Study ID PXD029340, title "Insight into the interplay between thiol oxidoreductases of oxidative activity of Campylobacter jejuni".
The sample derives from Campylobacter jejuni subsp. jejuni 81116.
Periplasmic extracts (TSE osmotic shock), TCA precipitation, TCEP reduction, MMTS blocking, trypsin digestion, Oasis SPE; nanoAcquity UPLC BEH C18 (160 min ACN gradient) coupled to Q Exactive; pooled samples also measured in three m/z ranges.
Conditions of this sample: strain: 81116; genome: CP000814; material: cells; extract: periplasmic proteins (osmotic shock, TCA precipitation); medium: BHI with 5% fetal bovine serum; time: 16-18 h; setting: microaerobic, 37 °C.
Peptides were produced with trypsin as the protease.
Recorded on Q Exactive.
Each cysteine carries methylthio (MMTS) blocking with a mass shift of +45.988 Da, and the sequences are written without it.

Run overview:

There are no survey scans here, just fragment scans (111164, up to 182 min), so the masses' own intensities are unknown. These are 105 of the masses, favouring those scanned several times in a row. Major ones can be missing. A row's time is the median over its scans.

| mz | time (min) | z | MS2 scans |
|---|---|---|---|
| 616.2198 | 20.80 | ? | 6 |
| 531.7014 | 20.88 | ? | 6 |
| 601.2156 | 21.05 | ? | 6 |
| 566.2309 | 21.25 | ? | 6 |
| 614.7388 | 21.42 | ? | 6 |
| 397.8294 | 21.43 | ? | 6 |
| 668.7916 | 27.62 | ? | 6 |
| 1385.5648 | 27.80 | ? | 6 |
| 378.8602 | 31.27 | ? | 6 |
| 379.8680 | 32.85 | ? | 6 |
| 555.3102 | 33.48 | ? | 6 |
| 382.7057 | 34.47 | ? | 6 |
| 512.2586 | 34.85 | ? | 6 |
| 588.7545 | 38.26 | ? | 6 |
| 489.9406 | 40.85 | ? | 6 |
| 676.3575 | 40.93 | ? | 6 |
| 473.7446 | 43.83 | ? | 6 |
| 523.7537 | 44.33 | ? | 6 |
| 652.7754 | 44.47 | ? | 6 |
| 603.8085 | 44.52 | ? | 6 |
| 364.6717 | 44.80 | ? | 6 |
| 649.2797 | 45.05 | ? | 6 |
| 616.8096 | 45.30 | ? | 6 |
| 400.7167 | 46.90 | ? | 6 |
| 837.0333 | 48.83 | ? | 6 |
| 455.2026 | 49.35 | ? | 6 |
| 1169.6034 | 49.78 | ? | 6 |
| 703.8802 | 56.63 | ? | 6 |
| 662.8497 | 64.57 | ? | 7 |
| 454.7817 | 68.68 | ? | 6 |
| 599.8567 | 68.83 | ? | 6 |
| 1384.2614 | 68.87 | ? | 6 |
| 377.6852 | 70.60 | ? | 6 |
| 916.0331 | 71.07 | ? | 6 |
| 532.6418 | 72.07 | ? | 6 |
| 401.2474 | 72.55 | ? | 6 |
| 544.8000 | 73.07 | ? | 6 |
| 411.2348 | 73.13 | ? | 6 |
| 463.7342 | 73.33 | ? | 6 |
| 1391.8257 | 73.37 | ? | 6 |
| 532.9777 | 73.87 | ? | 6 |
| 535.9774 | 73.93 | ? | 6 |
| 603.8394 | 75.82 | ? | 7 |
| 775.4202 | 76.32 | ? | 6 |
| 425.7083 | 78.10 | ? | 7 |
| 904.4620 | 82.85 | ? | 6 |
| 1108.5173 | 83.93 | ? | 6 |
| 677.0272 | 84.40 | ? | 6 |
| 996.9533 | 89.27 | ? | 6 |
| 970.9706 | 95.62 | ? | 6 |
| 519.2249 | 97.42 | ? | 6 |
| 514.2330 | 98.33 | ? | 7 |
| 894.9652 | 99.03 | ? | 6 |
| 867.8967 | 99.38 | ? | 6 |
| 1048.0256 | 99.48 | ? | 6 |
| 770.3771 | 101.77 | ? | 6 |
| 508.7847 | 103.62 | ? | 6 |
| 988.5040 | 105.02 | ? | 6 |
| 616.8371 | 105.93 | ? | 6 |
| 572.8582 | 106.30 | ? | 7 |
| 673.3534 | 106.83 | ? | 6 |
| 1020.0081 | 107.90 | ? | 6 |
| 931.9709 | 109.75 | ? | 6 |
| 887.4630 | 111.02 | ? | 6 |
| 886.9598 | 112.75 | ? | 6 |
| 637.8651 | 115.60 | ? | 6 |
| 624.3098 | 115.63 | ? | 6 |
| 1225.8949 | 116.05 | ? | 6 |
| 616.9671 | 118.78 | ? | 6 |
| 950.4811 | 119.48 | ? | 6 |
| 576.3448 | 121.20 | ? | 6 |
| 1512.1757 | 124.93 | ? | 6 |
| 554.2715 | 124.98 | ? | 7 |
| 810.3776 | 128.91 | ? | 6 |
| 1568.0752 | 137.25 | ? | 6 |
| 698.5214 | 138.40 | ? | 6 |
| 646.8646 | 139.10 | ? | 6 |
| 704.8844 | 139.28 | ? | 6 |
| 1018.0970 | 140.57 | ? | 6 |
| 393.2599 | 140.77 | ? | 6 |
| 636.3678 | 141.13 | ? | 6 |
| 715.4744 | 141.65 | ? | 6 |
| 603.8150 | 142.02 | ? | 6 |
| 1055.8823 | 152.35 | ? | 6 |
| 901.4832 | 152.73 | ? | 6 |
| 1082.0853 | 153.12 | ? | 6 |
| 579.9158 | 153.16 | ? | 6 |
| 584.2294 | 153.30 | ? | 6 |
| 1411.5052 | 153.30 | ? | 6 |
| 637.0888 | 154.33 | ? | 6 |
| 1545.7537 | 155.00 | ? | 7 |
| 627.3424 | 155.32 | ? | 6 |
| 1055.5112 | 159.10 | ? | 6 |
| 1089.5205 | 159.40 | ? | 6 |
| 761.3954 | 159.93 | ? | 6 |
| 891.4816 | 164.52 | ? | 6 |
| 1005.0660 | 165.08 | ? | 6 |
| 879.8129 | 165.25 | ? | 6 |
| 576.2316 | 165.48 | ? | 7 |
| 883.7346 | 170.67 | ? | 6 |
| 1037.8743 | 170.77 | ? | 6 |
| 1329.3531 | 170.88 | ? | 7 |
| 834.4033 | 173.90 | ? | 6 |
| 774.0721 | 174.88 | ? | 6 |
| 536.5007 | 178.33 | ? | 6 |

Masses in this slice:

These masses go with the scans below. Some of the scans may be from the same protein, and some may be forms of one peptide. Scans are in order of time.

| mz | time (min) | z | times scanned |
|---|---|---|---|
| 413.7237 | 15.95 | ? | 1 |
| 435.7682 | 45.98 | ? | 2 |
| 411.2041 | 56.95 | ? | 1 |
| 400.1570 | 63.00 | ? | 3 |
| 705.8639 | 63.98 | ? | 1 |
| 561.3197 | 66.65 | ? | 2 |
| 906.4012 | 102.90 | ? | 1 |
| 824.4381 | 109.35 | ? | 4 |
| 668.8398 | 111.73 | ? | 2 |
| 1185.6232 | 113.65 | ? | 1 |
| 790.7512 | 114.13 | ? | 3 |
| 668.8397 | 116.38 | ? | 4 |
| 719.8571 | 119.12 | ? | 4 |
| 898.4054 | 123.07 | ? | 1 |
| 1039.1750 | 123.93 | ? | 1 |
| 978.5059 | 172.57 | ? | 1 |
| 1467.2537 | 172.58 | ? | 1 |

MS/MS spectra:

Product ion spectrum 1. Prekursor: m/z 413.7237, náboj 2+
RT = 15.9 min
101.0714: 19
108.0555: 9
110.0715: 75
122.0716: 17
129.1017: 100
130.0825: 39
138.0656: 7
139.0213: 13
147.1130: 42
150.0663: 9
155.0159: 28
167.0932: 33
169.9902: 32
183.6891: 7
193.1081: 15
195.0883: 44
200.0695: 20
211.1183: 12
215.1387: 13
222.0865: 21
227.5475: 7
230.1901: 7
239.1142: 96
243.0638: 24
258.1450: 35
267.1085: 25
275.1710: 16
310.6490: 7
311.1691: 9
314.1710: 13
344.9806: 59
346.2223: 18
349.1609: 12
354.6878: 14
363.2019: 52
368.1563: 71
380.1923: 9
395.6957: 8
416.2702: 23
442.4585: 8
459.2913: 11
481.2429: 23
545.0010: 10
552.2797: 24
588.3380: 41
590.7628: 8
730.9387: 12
Labelled peaks:
| m/z | ion |
|---|---|
| 101.0714 | imm(Q) |
| 110.0715 | imm(H) |
| 129.1017 | y1-H2O |
| 147.1130 | y1 |
| 211.1183 | a2 |
| 239.1142 | b2 |
| 258.1450 | y2-NH3 |
| 267.1085 | int. HE |
| 275.1710 | y2 |
| 314.1710 | int. ELA |
| 354.6878 | y6-NH3++ |
| 363.2019 | y6++ |
| 368.1563 | b3 |
| 380.1923 | int. HEL |
| 459.2913 | y4 |
| 481.2429 | b4 |
| 552.2797 | b5 |
| 588.3380 | y5 |
Putative peptide: THELAQK [0.99]

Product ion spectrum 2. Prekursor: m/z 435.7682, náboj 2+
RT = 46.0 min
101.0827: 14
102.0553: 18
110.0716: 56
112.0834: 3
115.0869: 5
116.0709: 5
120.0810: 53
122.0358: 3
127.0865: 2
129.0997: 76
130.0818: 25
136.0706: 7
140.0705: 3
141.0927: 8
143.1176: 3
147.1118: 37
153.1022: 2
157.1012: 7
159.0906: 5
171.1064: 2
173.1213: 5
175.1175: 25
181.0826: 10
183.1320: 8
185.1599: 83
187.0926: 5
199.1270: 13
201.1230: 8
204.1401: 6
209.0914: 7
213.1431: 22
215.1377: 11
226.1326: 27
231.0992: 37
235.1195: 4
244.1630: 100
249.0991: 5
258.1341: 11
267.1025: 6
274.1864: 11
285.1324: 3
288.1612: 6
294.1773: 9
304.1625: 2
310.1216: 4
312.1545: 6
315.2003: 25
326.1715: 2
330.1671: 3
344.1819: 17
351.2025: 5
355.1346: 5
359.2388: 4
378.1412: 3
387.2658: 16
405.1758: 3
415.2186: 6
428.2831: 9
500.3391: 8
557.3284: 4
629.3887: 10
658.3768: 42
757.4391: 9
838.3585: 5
Labelled peaks:
| m/z | ion |
|---|---|
| 102.0553 | imm(E) |
| 129.0997 | y1-H2O |
| 147.1118 | y1 |
| 244.1630 | y2 |
| 315.2003 | y3 |
| 326.1715 | int. TEI-H2O |
| 344.1819 | int. TEI |
| 415.2186 | int. TEIA |
| 428.2831 | y4 |
| 557.3284 | y5 |
| 658.3768 | y6 |
| 757.4391 | y7 |
Putative peptide: LVTEIAPK [0.99]

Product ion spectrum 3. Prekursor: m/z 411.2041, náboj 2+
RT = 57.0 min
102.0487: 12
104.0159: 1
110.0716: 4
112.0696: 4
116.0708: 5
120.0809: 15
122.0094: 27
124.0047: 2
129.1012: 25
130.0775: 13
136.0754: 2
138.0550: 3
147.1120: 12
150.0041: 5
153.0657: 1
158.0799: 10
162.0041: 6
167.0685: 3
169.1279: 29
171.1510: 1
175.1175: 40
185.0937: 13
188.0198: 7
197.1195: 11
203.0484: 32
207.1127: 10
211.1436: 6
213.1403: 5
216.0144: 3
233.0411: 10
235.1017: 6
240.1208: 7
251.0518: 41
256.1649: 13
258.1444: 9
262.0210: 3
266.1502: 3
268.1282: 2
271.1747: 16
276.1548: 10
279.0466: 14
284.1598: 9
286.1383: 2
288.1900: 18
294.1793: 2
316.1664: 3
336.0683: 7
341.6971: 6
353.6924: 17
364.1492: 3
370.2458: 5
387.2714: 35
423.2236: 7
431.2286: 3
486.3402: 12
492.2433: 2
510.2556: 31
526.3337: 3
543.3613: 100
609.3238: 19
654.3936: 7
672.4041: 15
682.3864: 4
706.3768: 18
Labelled peaks:
| m/z | ion |
|---|---|
| 122.0094 | a1 |
| 175.1175 | y1 |
| 251.0518 | a2 |
| 256.1649 | int. GVV |
| 268.1282 | int. EGV-H2O |
| 271.1747 | y2-NH3 |
| 279.0466 | b2 |
| 286.1383 | int. EGV |
| 336.0683 | b3 |
| 370.2458 | y3-NH3 |
| 387.2714 | y3 |
| 486.3402 | y4 |
| 526.3337 | y5-NH3 |
| 543.3613 | y5 |
| 654.3936 | y6-H2O |
| 672.4041 | y6 |
Putative peptide: CEGVVLR [0.99]

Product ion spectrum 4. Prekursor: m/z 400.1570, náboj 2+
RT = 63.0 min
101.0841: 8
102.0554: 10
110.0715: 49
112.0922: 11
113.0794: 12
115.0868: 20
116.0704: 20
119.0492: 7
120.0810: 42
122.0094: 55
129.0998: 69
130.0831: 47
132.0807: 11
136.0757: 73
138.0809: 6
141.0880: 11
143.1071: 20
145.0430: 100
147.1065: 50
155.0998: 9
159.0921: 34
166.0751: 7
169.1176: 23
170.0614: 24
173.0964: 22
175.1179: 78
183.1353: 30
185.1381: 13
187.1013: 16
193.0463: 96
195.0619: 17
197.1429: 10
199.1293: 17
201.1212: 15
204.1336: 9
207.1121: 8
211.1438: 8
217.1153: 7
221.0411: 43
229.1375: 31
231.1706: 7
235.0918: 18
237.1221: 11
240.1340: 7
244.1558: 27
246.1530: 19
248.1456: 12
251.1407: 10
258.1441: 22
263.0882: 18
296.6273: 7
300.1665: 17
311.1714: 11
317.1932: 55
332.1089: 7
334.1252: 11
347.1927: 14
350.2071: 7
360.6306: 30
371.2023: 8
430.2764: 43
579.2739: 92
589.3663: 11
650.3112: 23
Labelled peaks:
| m/z | ion |
|---|---|
| 122.0094 | a1 |
| 175.1179 | y1 |
| 193.0463 | a2 |
| 221.0411 | b2 |
| 246.1530 | y2 |
| 300.1665 | y3-NH3 |
| 317.1932 | y3 |
| 334.1252 | int. ACL |
| 430.2764 | y4 |
| 579.2739 | y5 |
| 650.3112 | y6 |
Putative peptide: CACLAAR [0.99]

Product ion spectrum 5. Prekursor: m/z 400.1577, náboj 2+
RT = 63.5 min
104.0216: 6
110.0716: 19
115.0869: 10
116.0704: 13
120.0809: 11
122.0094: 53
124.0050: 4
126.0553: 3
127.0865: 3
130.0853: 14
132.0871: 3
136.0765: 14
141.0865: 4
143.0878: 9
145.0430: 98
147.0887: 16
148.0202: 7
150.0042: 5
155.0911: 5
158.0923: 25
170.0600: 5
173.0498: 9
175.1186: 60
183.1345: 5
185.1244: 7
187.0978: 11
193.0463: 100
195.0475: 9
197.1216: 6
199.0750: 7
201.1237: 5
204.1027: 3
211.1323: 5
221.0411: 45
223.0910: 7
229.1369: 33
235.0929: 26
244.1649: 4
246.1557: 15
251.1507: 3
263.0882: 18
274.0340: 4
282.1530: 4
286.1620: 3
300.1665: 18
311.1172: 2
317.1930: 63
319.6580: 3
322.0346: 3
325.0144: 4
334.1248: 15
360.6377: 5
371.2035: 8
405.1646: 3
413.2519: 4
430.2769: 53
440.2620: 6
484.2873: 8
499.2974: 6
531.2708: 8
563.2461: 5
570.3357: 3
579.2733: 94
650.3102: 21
The same precursor as scan 4. Shared peaks include scan 4's b2, y1, y2, y3, y4, y5 and y6.
Labelled peaks:
| m/z | ion |
|---|---|
| 122.0094 | a1 |
| 158.0923 | y1-NH3 |
| 175.1186 | y1 |
| 193.0463 | a2 |
| 221.0411 | b2 |
| 235.0929 | int. CL-CO |
| 246.1557 | y2 |
| 263.0882 | int. CL |
| 300.1665 | y3-NH3 |
| 317.1930 | y3 |
| 334.1248 | int. ACL |
| 405.1646 | int. ACLA |
| 413.2519 | y4-NH3 |
| 430.2769 | y4 |
| 579.2733 | y5 |
| 650.3102 | y6 |
Putative peptide: CACLAAR [0.99]

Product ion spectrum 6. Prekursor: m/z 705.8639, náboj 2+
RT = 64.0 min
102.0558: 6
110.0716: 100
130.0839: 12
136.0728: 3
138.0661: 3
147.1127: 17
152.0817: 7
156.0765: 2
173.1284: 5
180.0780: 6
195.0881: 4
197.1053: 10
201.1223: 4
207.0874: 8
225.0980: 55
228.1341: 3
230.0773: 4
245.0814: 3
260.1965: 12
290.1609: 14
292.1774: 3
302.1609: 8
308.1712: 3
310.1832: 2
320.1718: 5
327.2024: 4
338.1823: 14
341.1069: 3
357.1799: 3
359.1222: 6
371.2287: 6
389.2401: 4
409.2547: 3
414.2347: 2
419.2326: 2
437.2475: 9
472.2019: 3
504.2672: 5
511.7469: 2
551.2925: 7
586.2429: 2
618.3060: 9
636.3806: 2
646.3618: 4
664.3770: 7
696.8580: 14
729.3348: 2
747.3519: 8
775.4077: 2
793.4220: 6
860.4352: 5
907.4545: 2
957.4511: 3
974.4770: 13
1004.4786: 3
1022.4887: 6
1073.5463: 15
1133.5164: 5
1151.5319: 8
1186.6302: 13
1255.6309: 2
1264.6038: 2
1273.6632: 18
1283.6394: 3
Labelled peaks:
| m/z | ion |
|---|---|
| 102.0558 | imm(E) |
| 110.0716 | imm(H) |
| 130.0839 | y1-NH3 |
| 147.1127 | y1 |
| 173.1284 | int. SI-CO |
| 197.1053 | a2 |
| 201.1223 | int. SI |
| 207.0874 | b2-H2O |
| 225.0980 | b2 |
| 228.1341 | int. NL |
| 230.0773 | int. ND |
| 260.1965 | y2 |
| 310.1832 | a3 |
| 320.1718 | b3-H2O |
| 327.2024 | int. IVN |
| 338.1823 | b3 |
| 341.1069 | int. END-H2O |
| 359.1222 | int. END |
| 371.2287 | y3-H2O |
| 389.2401 | y3 |
| 409.2547 | a4 |
| 414.2347 | int. SIVN |
| 437.2475 | b4 |
| 472.2019 | int. LEND |
| 504.2672 | y4 |
| 511.7469 | b9++ |
| 551.2925 | b5 |
| 618.3060 | y5 |
| 636.3806 | a6 |
| 646.3618 | b6-H2O |
| 664.3770 | b6 |
| 696.8580 | precursor-H2O++ |
| 729.3348 | y6-H2O |
| 747.3519 | y6 |
| 775.4077 | b7-H2O |
| 793.4220 | b7 |
| 860.4352 | y7 |
| 907.4545 | b8 |
| 957.4511 | y8-NH3 |
| 974.4770 | y8 |
| 1004.4786 | b9-H2O |
| 1022.4887 | b9 |
| 1073.5463 | y9 |
| 1133.5164 | b10-H2O |
| 1151.5319 | b10 |
| 1186.6302 | y10 |
| 1273.6632 | y11 |
Putative peptide: HSIVNLENDELK [0.99]

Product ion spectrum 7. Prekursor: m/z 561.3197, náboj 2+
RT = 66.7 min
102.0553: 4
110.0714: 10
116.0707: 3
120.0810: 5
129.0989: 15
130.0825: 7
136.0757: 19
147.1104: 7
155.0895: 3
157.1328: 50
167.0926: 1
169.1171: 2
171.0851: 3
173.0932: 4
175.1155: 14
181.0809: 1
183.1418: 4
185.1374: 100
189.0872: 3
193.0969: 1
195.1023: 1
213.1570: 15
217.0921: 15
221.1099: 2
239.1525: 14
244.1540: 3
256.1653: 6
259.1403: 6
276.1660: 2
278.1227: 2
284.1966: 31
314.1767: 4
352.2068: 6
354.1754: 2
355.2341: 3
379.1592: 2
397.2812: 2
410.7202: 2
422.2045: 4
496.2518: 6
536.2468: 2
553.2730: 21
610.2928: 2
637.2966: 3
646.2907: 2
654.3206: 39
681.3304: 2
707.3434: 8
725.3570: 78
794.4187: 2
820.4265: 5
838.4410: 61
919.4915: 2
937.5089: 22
Labelled peaks:
| m/z | ion |
|---|---|
| 136.0757 | imm(Y) |
| 157.1328 | a2 |
| 173.0932 | int. AT |
| 259.1403 | y2-NH3 |
| 276.1660 | y2 |
| 284.1966 | b3 |
| 354.1754 | y7-H2O++ |
| 379.1592 | int. TGGY |
| 397.2812 | b4 |
| 410.7202 | y8-H2O++ |
| 422.2045 | y3-NH3 |
| 496.2518 | y4 |
| 536.2468 | y5-NH3 |
| 553.2730 | y5 |
| 637.2966 | y6-NH3 |
| 654.3206 | y6 |
| 707.3434 | y7-H2O |
| 725.3570 | y7 |
| 820.4265 | y8-H2O |
| 838.4410 | y8 |
| 919.4915 | y9-H2O |
| 937.5089 | y9 |
Putative peptide: ALVIATGGYTR [0.99]

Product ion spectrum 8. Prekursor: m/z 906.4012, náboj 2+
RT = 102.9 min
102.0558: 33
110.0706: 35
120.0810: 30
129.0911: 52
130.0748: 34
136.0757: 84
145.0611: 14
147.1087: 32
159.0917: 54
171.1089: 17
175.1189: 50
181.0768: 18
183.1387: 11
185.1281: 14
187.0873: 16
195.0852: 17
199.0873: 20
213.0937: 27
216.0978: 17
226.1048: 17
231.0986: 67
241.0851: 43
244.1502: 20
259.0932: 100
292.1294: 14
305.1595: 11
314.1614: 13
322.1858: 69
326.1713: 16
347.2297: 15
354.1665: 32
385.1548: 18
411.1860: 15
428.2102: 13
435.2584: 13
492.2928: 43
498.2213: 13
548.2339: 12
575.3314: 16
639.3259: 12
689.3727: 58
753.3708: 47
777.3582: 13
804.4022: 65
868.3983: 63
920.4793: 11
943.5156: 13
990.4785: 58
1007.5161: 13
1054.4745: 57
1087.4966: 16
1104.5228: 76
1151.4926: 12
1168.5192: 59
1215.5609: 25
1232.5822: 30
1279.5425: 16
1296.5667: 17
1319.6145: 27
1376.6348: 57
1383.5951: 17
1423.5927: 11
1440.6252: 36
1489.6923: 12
Labelled peaks:
| m/z | ion |
|---|---|
| 102.0558 | a1 |
| 120.0810 | imm(F) |
| 145.0611 | int. GS |
| 159.0917 | imm(W) |
| 175.1189 | y1 |
| 216.0978 | int. SQ |
| 231.0986 | a2 |
| 241.0851 | b2-H2O |
| 259.0932 | b2 |
| 305.1595 | y2-NH3 |
| 322.1858 | y2 |
| 354.1665 | b3-H2O |
| 411.1860 | b4-H2O |
| 492.2928 | y4 |
| 498.2213 | b5-H2O |
| 575.3314 | y5-CH4SO |
| 639.3259 | y5 |
| 689.3727 | y6-CH4SO |
| 753.3708 | y6 |
| 777.3582 | y13++ |
| 804.4022 | y7-CH4SO |
| 868.3983 | y7 |
| 990.4785 | y8-CH4SO |
| 1054.4745 | y8 |
| 1104.5228 | y9-CH4SO |
| 1151.4926 | y9-NH3 |
| 1168.5192 | y9 |
| 1232.5822 | y10-CH4SO |
| 1279.5425 | y10-NH3 |
| 1296.5667 | y10 |
| 1319.6145 | y11-CH4SO |
| 1376.6348 | y12-CH4SO |
| 1383.5951 | y11 |
| 1423.5927 | y12-NH3 |
| 1440.6252 | y12 |
Putative peptide: EELGSQNWDNM(ox)GIFR [0.99]

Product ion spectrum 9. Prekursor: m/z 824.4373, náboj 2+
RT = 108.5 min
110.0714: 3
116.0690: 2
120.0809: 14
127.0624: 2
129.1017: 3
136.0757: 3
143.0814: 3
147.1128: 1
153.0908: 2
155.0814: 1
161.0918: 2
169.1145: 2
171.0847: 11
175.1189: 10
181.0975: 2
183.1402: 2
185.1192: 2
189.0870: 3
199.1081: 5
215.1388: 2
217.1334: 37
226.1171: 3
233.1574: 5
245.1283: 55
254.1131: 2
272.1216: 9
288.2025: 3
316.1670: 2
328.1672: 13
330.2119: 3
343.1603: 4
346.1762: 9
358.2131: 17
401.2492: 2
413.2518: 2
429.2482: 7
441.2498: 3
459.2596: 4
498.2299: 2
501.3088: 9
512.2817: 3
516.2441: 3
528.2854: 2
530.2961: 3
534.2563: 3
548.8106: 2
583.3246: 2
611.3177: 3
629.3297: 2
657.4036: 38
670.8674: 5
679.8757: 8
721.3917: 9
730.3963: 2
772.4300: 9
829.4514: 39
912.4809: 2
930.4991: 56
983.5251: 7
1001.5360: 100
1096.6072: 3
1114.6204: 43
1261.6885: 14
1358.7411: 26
Labelled peaks:
| m/z | ion |
|---|---|
| 120.0809 | imm(F) |
| 143.0814 | int. AA |
| 161.0918 | a2 |
| 175.1189 | y1 |
| 181.0975 | int. TP-H2O |
| 189.0870 | b2 |
| 199.1081 | int. TP |
| 217.1334 | int. PF-CO |
| 245.1283 | int. PF |
| 272.1216 | b3-H2O |
| 288.2025 | y2 |
| 328.1672 | int. TPF-H2O |
| 343.1603 | int. DGVA |
| 346.1762 | int. TPF |
| 358.2131 | int. PFI |
| 413.2518 | y4-NH3 |
| 429.2482 | int. PFIA |
| 459.2596 | int. TPFI |
| 501.3088 | y5 |
| 516.2441 | b5-H2O |
| 530.2961 | int. PFIAT |
| 534.2563 | b5 |
| 548.8106 | y12-H2O++ |
| 629.3297 | b6-H2O |
| 657.4036 | y7 |
| 670.8674 | y14-H2O++ |
| 679.8757 | y14++ |
| 721.3917 | y15-H2O++ |
| 730.3963 | y15++ |
| 772.4300 | y8 |
| 829.4514 | y9 |
| 912.4809 | y10-H2O |
| 930.4991 | y10 |
| 983.5251 | y11-H2O |
| 1001.5360 | y11 |
| 1096.6072 | y12-H2O |
| 1114.6204 | y12 |
| 1261.6885 | y13 |
| 1358.7411 | y14 |
Putative peptide: TSTPFIATGDGVAAALR [0.99]

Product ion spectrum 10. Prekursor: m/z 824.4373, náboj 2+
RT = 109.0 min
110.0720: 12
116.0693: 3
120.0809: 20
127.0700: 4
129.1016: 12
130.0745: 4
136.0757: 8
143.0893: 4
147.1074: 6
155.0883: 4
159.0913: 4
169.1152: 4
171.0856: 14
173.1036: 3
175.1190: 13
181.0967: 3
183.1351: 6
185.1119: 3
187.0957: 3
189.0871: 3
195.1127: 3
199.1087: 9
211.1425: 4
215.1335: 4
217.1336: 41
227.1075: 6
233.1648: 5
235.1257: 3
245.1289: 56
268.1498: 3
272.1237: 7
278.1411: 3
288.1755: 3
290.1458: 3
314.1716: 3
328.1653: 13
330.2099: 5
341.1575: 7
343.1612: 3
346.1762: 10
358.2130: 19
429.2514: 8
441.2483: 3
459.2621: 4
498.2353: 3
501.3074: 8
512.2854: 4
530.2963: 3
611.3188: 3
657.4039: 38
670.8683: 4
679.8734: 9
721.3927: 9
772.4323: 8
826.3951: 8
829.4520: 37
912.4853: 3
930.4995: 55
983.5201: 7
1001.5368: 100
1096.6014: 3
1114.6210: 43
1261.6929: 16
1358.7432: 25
Same precursor as scan 9. Recurring here: scan 9's y8, y9, y10, y11, y12, y13, y14 and y14++.
Labelled peaks:
| m/z | ion |
|---|---|
| 120.0809 | imm(F) |
| 175.1190 | y1 |
| 181.0967 | int. TP-H2O |
| 189.0871 | b2 |
| 199.1087 | int. TP |
| 217.1336 | int. PF-CO |
| 245.1289 | int. PF |
| 272.1237 | b3-H2O |
| 328.1653 | int. TPF-H2O |
| 343.1612 | int. DGVA |
| 346.1762 | int. TPF |
| 358.2130 | int. PFI |
| 429.2514 | int. PFIA |
| 459.2621 | int. TPFI |
| 530.2963 | int. PFIAT |
| 657.4039 | y7 |
| 670.8683 | y14-H2O++ |
| 679.8734 | y14++ |
| 721.3927 | y15-H2O++ |
| 772.4323 | y8 |
| 829.4520 | y9 |
| 912.4853 | y10-H2O |
| 930.4995 | y10 |
| 983.5201 | y11-H2O |
| 1001.5368 | y11 |
| 1096.6014 | y12-H2O |
| 1114.6210 | y12 |
| 1261.6929 | y13 |
| 1358.7432 | y14 |
Putative peptide: TSTPFIATGDGVAAALR [0.99]

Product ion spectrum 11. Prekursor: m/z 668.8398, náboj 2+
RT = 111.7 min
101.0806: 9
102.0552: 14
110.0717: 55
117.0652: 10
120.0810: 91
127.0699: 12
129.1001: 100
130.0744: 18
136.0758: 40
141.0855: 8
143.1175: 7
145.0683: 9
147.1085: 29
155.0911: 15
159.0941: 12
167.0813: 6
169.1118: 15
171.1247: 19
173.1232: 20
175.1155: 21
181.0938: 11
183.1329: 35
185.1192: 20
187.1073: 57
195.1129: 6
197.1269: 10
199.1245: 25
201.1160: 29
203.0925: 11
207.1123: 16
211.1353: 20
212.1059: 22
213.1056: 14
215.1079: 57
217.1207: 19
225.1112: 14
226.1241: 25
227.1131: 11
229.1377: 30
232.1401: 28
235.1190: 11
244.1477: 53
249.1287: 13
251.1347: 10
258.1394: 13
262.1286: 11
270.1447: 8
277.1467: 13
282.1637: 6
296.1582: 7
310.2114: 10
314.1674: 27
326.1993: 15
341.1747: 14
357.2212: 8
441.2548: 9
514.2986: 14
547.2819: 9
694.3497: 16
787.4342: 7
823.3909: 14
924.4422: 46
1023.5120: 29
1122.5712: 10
Labelled peaks:
| m/z | ion |
|---|---|
| 102.0552 | imm(E) |
| 120.0810 | imm(F) |
| 175.1155 | y1 |
| 187.1073 | a2 |
| 232.1401 | y2 |
| 296.1582 | b3-H2O |
| 314.1674 | b3 |
| 547.2819 | y5 |
| 694.3497 | y6 |
| 823.3909 | y7 |
| 924.4422 | y8 |
| 1023.5120 | y9 |
| 1122.5712 | y10 |
Putative peptide: DVVVTEFSLDGR [0.50]; else DVVVTEFSIDGR [0.50]
I/L variants: identical fragment masses.

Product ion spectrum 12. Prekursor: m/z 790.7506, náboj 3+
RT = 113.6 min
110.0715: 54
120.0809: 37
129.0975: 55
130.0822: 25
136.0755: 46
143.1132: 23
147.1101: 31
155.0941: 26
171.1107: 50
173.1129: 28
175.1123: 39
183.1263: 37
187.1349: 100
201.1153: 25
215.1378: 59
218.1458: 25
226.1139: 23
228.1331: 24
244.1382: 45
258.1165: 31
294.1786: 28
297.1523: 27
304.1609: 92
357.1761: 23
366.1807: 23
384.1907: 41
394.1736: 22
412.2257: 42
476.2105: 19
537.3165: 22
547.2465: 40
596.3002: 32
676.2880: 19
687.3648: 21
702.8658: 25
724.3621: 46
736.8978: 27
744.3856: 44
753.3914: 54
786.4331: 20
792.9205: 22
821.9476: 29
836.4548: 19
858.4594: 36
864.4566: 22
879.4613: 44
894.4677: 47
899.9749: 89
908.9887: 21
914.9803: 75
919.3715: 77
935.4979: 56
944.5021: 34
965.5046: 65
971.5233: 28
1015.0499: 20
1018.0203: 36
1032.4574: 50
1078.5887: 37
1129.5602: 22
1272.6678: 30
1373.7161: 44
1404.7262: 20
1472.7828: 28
Labelled peaks:
| m/z | ion |
|---|---|
| 110.0715 | imm(H) |
| 136.0755 | imm(Y) |
| 147.1101 | y1 |
| 171.1107 | b2 |
| 228.1331 | b3 |
| 357.1761 | int. ADAV |
| 596.3002 | y5 |
| 687.3648 | y14++ |
| 724.3621 | y7 |
| 736.8978 | y15++ |
| 786.4331 | y16++ |
| 821.9476 | y17++ |
| 879.4613 | y18++ |
| 894.4677 | y9 |
| 914.9803 | y19++ |
| 965.5046 | y10 |
| 971.5233 | y20++ |
| 1078.5887 | y11 |
| 1272.6678 | y13 |
| 1373.7161 | y14 |
| 1472.7828 | y15 |
Putative peptide: LGGNSLADAVVTGHLAGIGATNYAK [0.99]

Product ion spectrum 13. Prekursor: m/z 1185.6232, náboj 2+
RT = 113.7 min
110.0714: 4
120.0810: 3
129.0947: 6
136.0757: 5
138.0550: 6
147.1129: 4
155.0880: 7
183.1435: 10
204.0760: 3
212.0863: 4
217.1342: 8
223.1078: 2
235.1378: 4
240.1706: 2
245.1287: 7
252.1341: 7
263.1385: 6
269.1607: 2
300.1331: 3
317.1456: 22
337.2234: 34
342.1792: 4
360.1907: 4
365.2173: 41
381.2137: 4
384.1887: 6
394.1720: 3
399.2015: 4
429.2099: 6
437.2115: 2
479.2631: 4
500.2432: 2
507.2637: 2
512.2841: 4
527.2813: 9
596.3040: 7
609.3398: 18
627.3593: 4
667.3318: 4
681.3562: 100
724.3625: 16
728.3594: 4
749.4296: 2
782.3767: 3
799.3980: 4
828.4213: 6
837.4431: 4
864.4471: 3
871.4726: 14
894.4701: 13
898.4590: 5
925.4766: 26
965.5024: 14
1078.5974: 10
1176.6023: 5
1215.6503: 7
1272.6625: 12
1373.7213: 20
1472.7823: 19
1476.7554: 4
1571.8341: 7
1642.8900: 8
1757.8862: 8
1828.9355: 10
The same neutral mass as scan 12, in a different charge state and at about the same time. Shared peaks include that scan's y5, y7, y9, y10, y11, y13, y14 and y15.
Labelled peaks:
| m/z | ion |
|---|---|
| 110.0714 | imm(H) |
| 136.0757 | imm(Y) |
| 147.1129 | y1 |
| 342.1792 | b4 |
| 381.2137 | y3 |
| 429.2099 | b5 |
| 596.3040 | y5 |
| 667.3318 | y6 |
| 724.3625 | y7 |
| 728.3594 | b8 |
| 782.3767 | b9-NH3 |
| 799.3980 | b9 |
| 837.4431 | y8 |
| 894.4701 | y9 |
| 898.4590 | b10 |
| 965.5024 | y10 |
| 1078.5974 | y11 |
| 1176.6023 | precursor-H2O++ |
| 1215.6503 | y12 |
| 1272.6625 | y13 |
| 1373.7213 | y14 |
| 1472.7823 | y15 |
| 1476.7554 | b16 |
| 1571.8341 | y16 |
| 1642.8900 | y17 |
| 1828.9355 | y19 |
Putative peptide: LGGNSLADAVVTGHLAGIGATNYAK [0.99]

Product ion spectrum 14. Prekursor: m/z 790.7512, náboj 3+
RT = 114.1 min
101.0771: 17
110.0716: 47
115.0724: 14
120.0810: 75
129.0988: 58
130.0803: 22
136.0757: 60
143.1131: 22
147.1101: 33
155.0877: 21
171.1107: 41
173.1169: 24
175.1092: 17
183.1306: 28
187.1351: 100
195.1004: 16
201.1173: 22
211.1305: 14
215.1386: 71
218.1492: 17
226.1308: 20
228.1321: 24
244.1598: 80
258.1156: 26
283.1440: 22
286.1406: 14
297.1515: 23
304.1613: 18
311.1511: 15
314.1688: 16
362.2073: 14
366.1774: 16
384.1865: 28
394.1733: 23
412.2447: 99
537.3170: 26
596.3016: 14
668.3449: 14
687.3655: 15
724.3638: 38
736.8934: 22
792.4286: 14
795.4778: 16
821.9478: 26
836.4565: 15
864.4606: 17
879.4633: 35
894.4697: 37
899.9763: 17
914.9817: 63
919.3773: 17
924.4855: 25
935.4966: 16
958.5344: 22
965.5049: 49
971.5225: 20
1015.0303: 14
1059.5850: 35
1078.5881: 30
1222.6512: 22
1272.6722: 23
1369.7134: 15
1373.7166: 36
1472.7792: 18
The same neutral mass as scan 13, at another charge and at about the same time. Shared peaks include that scan's y5, y7, y9, y10, y11, y13, y14 and y15.
Labelled peaks:
| m/z | ion |
|---|---|
| 110.0716 | imm(H) |
| 136.0757 | imm(Y) |
| 147.1101 | y1 |
| 171.1107 | b2 |
| 218.1492 | y2 |
| 228.1321 | b3 |
| 286.1406 | int. DAV |
| 596.3016 | y5 |
| 687.3655 | y14++ |
| 724.3638 | y7 |
| 736.8934 | y15++ |
| 821.9478 | y17++ |
| 879.4633 | y18++ |
| 894.4697 | y9 |
| 914.9817 | y19++ |
| 965.5049 | y10 |
| 971.5225 | y20++ |
| 1015.0303 | y21++ |
| 1078.5881 | y11 |
| 1272.6722 | y13 |
| 1373.7166 | y14 |
| 1472.7792 | y15 |
Putative peptide: LGGNSLADAVVTGHLAGIGATNYAK [0.99]

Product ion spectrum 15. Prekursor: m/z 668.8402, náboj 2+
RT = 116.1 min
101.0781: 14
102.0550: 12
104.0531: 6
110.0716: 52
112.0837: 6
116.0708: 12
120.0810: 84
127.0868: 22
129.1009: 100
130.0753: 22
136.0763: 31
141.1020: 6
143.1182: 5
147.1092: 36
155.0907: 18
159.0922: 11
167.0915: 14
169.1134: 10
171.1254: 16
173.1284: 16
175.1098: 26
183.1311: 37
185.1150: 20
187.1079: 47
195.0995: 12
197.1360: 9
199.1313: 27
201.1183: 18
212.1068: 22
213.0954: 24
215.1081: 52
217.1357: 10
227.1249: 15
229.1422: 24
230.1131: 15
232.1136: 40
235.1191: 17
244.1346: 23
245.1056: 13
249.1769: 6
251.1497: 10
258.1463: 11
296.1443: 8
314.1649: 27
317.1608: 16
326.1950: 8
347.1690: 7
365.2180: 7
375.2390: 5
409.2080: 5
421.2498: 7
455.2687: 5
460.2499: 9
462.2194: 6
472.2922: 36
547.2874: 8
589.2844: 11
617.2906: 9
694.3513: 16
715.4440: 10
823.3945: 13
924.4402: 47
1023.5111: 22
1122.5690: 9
Labelled peaks:
| m/z | ion |
|---|---|
| 102.0550 | imm(E) |
| 120.0810 | imm(F) |
| 187.1079 | a2 |
| 314.1649 | b3 |
| 347.1690 | y3 |
| 460.2499 | y4 |
| 547.2874 | y5 |
| 694.3513 | y6 |
| 823.3945 | y7 |
| 924.4402 | y8 |
| 1023.5111 | y9 |
| 1122.5690 | y10 |
Putative peptide: DVVVTEFSLDGR [0.50]; else DVVVTEFSIDGR [0.50]
I/L variants: identical fragment masses.

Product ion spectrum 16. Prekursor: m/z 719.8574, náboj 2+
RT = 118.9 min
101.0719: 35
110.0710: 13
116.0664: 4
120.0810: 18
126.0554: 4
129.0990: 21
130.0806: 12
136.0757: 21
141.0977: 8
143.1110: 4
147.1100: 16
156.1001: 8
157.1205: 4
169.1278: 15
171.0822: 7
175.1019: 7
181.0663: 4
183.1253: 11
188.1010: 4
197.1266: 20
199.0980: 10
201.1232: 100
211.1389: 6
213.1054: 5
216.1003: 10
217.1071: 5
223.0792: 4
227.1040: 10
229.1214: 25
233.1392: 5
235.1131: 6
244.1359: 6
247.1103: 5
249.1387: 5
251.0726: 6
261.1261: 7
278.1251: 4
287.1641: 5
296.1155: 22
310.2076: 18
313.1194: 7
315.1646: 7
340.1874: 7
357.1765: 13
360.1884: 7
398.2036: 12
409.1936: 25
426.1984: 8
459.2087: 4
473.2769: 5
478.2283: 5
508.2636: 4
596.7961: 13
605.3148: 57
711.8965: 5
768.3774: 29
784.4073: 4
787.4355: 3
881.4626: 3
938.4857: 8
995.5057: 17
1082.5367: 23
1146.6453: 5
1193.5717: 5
Labelled peaks:
| m/z | ion |
|---|---|
| 101.0719 | imm(Q) |
| 136.0757 | imm(Y) |
| 197.1266 | int. PV |
| 201.1232 | a2 |
| 229.1214 | b2 |
| 315.1646 | int. SGGI |
| 357.1765 | b3 |
| 409.1936 | y3 |
| 426.1984 | b4-H2O |
| 459.2087 | int. PVLC |
| 473.2769 | int. IYPV |
| 508.2636 | y4 |
| 596.7961 | y11-H2O++ |
| 605.3148 | y5 |
| 768.3774 | y6 |
| 881.4626 | y7 |
| 938.4857 | y8 |
| 995.5057 | y9 |
| 1082.5367 | y10 |
| 1193.5717 | y11-NH3 |
Putative peptide: DIQSGGIYPVLCK [0.99]

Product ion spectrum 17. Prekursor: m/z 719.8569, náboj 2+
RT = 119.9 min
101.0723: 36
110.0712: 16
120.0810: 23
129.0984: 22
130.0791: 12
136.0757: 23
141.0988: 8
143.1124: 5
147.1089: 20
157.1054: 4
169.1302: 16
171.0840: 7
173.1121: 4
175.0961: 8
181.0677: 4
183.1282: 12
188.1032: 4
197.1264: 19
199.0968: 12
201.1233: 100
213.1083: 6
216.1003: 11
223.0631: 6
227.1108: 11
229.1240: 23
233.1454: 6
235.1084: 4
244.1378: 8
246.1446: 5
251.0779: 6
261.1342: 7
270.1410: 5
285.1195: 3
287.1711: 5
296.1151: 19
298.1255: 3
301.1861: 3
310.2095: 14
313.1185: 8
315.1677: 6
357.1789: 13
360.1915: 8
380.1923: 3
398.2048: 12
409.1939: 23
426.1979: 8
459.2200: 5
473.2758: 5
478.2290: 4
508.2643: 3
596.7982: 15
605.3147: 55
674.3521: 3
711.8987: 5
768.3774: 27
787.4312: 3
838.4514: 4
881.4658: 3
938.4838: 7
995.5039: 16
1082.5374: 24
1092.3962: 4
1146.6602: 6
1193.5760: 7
The same precursor as scan 16. Shared peaks include scan 16's y3, y4, y5, y6, y7, y8, y9 and y10.
Labelled peaks:
| m/z | ion |
|---|---|
| 101.0723 | imm(Q) |
| 136.0757 | imm(Y) |
| 197.1264 | int. PV |
| 201.1233 | a2 |
| 315.1677 | int. SGGI |
| 357.1789 | b3 |
| 360.1915 | int. YPV |
| 409.1939 | y3 |
| 426.1979 | b4-H2O |
| 473.2758 | int. IYPV |
| 508.2643 | y4 |
| 596.7982 | y11-H2O++ |
| 605.3147 | y5 |
| 768.3774 | y6 |
| 881.4658 | y7 |
| 938.4838 | y8 |
| 995.5039 | y9 |
| 1082.5374 | y10 |
| 1193.5760 | y11-NH3 |
Putative peptide: DIQSGGIYPVLCK [0.99]

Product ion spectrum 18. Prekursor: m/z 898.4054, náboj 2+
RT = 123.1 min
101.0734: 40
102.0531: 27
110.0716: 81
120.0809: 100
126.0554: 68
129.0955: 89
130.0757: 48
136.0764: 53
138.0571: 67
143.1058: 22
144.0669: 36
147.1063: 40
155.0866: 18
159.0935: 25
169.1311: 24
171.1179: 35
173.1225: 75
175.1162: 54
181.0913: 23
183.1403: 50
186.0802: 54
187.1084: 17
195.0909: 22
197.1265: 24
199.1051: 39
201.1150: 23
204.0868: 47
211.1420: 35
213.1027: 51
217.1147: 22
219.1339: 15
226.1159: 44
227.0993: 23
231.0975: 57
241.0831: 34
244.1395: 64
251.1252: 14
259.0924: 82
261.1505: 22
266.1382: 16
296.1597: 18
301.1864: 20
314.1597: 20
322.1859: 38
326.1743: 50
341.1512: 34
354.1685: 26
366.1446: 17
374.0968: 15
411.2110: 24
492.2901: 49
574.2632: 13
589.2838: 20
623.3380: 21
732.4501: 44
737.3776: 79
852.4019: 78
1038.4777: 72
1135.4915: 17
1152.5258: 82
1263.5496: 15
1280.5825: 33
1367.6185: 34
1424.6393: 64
Compared with scan 8, this peptide measures about 15.99 Da lighter. Shared peaks include that scan's b2, y1, y2 and y4. Shifted by that mass: that scan's y5 to 623.3380, y6 to 737.3776, y7 to 852.4019, y8 to 1038.4777, y9 to 1152.5258.
Labelled peaks:
| m/z | ion |
|---|---|
| 102.0531 | a1 |
| 120.0809 | imm(F) |
| 159.0935 | imm(W) |
| 175.1162 | y1 |
| 231.0975 | a2 |
| 241.0831 | b2-H2O |
| 259.0924 | b2 |
| 322.1859 | y2 |
| 354.1685 | b3-H2O |
| 492.2901 | y4 |
| 623.3380 | y5 |
| 737.3776 | y6 |
| 852.4019 | y7 |
| 1038.4777 | y8 |
| 1135.4915 | y9-NH3 |
| 1152.5258 | y9 |
| 1263.5496 | y10-NH3 |
| 1280.5825 | y10 |
| 1367.6185 | y11 |
| 1424.6393 | y12 |
Putative peptide: EELGSQNWDNMGIFR [0.99]

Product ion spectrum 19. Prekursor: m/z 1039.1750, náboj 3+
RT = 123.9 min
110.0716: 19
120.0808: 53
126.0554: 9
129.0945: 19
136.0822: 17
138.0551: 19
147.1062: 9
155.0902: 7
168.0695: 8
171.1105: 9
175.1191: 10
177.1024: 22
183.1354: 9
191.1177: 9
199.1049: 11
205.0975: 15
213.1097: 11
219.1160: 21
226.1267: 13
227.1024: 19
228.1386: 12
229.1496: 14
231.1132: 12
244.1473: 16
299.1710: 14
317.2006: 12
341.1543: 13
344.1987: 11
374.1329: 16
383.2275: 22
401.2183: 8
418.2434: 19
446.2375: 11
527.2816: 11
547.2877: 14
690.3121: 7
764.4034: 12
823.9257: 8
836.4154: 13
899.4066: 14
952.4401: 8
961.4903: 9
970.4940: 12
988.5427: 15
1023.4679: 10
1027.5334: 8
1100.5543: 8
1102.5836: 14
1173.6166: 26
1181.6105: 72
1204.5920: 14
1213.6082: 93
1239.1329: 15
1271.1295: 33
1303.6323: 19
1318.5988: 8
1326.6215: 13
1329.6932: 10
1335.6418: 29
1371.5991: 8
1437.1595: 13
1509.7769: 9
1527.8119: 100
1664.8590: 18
Labelled peaks:
| m/z | ion |
|---|---|
| 110.0716 | imm(H) |
| 120.0808 | imm(F) |
| 175.1191 | y1 |
| 177.1024 | int. GF-CO |
| 205.0975 | int. GF |
| 227.1024 | int. PE |
| 299.1710 | b4 |
| 418.2434 | a5 |
| 446.2375 | b5 |
| 547.2877 | y5 |
| 690.3121 | b7 |
| 764.4034 | y16++ |
| 823.9257 | y17-H2O++ |
| 961.4903 | y19-H2O++ |
| 970.4940 | y19++ |
| 988.5427 | y10 |
| 1100.5543 | y21++ |
| 1102.5836 | y11 |
| 1173.6166 | y12 |
| 1181.6105 | y23-CH4SO++ |
| 1204.5920 | y23-H2O++ |
| 1213.6082 | y23++ |
| 1271.1295 | y24++ |
| 1326.6215 | b26-H2O++ |
| 1329.6932 | y14 |
| 1335.6418 | b26++ |
| 1509.7769 | y16-H2O |
| 1527.8119 | y16 |
| 1664.8590 | y17 |
Putative peptide: AGLGFEDPEM(ox)IQFHPTGVANGGTLITEAAR [0.99]

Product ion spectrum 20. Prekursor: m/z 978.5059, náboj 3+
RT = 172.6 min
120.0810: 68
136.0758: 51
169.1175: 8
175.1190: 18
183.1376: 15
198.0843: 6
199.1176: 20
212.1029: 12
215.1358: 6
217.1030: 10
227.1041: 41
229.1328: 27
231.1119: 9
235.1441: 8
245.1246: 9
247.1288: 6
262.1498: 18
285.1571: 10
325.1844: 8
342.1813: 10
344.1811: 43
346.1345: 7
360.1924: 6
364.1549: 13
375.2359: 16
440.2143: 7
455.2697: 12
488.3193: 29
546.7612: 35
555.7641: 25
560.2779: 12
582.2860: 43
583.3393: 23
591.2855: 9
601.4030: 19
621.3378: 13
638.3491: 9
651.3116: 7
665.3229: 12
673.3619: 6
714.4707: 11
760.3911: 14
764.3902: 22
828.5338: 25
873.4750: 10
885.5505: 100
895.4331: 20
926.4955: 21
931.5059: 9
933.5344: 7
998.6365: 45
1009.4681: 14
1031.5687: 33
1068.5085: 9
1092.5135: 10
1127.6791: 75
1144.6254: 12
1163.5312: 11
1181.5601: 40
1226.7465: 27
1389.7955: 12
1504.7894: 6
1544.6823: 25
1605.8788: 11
Labelled peaks:
| m/z | ion |
|---|---|
| 120.0810 | imm(F) |
| 136.0758 | imm(Y) |
| 175.1190 | y1 |
| 212.1029 | int. PN |
| 245.1246 | y2-NH3 |
| 262.1498 | y2 |
| 285.1571 | int. LGN |
| 325.1844 | b3 |
| 375.2359 | y3 |
| 440.2143 | int. PNEV |
| 488.3193 | y4 |
| 601.4030 | y5 |
| 651.3116 | int. PNPNEV |
| 665.3229 | b6 |
| 764.3902 | b7 |
| 828.5338 | y7 |
| 885.5505 | y8 |
| 895.4331 | b8 |
| 998.6365 | y9 |
| 1009.4681 | b9 |
| 1092.5135 | b10-H2O |
| 1127.6791 | y10 |
| 1181.5601 | b11 |
| 1226.7465 | y11 |
| 1389.7955 | y12 |
| 1544.6823 | b14 |
| 1605.8788 | y14 |
Putative peptide: IPNPNEVMNTAFTDYVELGNLILLSR [0.99]

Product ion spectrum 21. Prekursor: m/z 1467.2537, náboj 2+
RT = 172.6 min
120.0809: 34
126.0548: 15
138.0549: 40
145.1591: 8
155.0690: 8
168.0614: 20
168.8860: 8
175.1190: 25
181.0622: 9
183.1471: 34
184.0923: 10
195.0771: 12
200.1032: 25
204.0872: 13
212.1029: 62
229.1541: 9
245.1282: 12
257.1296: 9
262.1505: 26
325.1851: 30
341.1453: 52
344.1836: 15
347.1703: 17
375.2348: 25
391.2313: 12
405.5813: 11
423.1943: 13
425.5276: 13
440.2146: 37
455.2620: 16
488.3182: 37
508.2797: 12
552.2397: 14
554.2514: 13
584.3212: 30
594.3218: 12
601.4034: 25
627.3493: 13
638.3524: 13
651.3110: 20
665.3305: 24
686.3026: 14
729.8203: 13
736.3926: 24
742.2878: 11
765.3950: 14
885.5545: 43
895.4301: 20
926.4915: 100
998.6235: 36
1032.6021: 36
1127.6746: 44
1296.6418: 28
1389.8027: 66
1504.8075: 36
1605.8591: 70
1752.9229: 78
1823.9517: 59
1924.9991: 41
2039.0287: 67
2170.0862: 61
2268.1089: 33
Same neutral mass as scan 20, in a different charge state and at about the same time. Recurring here: scan 20's y3, y4, y5, y8, y9, y10, y12 and y14.
Labelled peaks:
| m/z | ion |
|---|---|
| 120.0809 | imm(F) |
| 175.1190 | y1 |
| 183.1471 | a2 |
| 212.1029 | int. PN |
| 245.1282 | y2-NH3 |
| 262.1505 | y2 |
| 325.1851 | b3 |
| 341.1453 | int. PNE |
| 375.2348 | y3 |
| 423.1943 | int. PNPN |
| 440.2146 | int. PNEV |
| 488.3182 | y4 |
| 552.2397 | int. PNPNE |
| 601.4034 | y5 |
| 651.3110 | int. PNPNEV |
| 665.3305 | b6 |
| 885.5545 | y8 |
| 895.4301 | b8 |
| 998.6235 | y9 |
| 1127.6746 | y10 |
| 1296.6418 | y23-NH3++ |
| 1389.8027 | y12 |
| 1504.8075 | y13 |
| 1605.8591 | y14 |
| 1752.9229 | y15 |
| 2170.0862 | y19 |
Putative peptide: IPNPNEVMNTAFTDYVELGNLILLSR [0.99]

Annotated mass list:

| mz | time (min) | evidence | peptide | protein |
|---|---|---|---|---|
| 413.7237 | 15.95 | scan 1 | THELAQK | L-aspartate oxidase (A0A5T1SNQ8) |
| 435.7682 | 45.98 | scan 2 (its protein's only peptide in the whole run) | LVTEIAPK | rplQ (rests on one peptide) |
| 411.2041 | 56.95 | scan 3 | CEGVVLR | L-aspartate oxidase (A0A5T1SNQ8) |
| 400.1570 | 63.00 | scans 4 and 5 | CACLAAR | L-aspartate oxidase (A0A5T1SNQ8) |
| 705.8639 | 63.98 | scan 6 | HSIVNLENDELK | L-aspartate oxidase (A0A5T1SNQ8) |
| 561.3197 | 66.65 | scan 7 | ALVIATGGYTR | L-aspartate oxidase (A0A5T1SNQ8) |
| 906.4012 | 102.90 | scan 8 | EELGSQNWDNM(ox)GIFR | L-aspartate oxidase (A0A5T1SNQ8) |
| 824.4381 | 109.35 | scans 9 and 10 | TSTPFIATGDGVAAALR | L-aspartate oxidase (A0A5T1SNQ8) |
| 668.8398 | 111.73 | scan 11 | DVVVTEFSLDGR (I or L uncertain) | L-aspartate oxidase (A0A5T1SNQ8) |
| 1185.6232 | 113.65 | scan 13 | LGGNSLADAVVTGHLAGIGATNYAK | L-aspartate oxidase (A0A5T1SNQ8) |
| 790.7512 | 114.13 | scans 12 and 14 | LGGNSLADAVVTGHLAGIGATNYAK | L-aspartate oxidase (A0A5T1SNQ8) |
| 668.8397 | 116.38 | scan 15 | DVVVTEFSLDGR (I or L uncertain) | L-aspartate oxidase (A0A5T1SNQ8) |
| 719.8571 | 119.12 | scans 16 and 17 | DIQSGGIYPVLCK | L-aspartate oxidase (A0A5T1SNQ8) |
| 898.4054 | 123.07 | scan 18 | EELGSQNWDNMGIFR | L-aspartate oxidase (A0A5T1SNQ8) |
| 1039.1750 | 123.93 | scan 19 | AGLGFEDPEM(ox)IQFHPTGVANGGTLITEAAR | L-aspartate oxidase (A0A5T1SNQ8) |
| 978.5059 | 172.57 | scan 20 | IPNPNEVMNTAFTDYVELGNLILLSR | L-aspartate oxidase (A0A5T1SNQ8) |
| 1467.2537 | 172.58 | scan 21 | IPNPNEVMNTAFTDYVELGNLILLSR | L-aspartate oxidase (A0A5T1SNQ8) |

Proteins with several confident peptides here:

- Scans 1, 3, 4, 5, 6, 7, 8, 9, 10, 11, 12, 13, 14, 15, 16, 17, 18, 19, 20 and 21: 12 peptides of L-aspartate oxidase (CJS35_05295, A0A5T1SNQ8). These scans cover residues 208-238, 244-290, 423-447, 457-463, 486-500, 524-556, 581-592 and 597-608 of its 611 residues.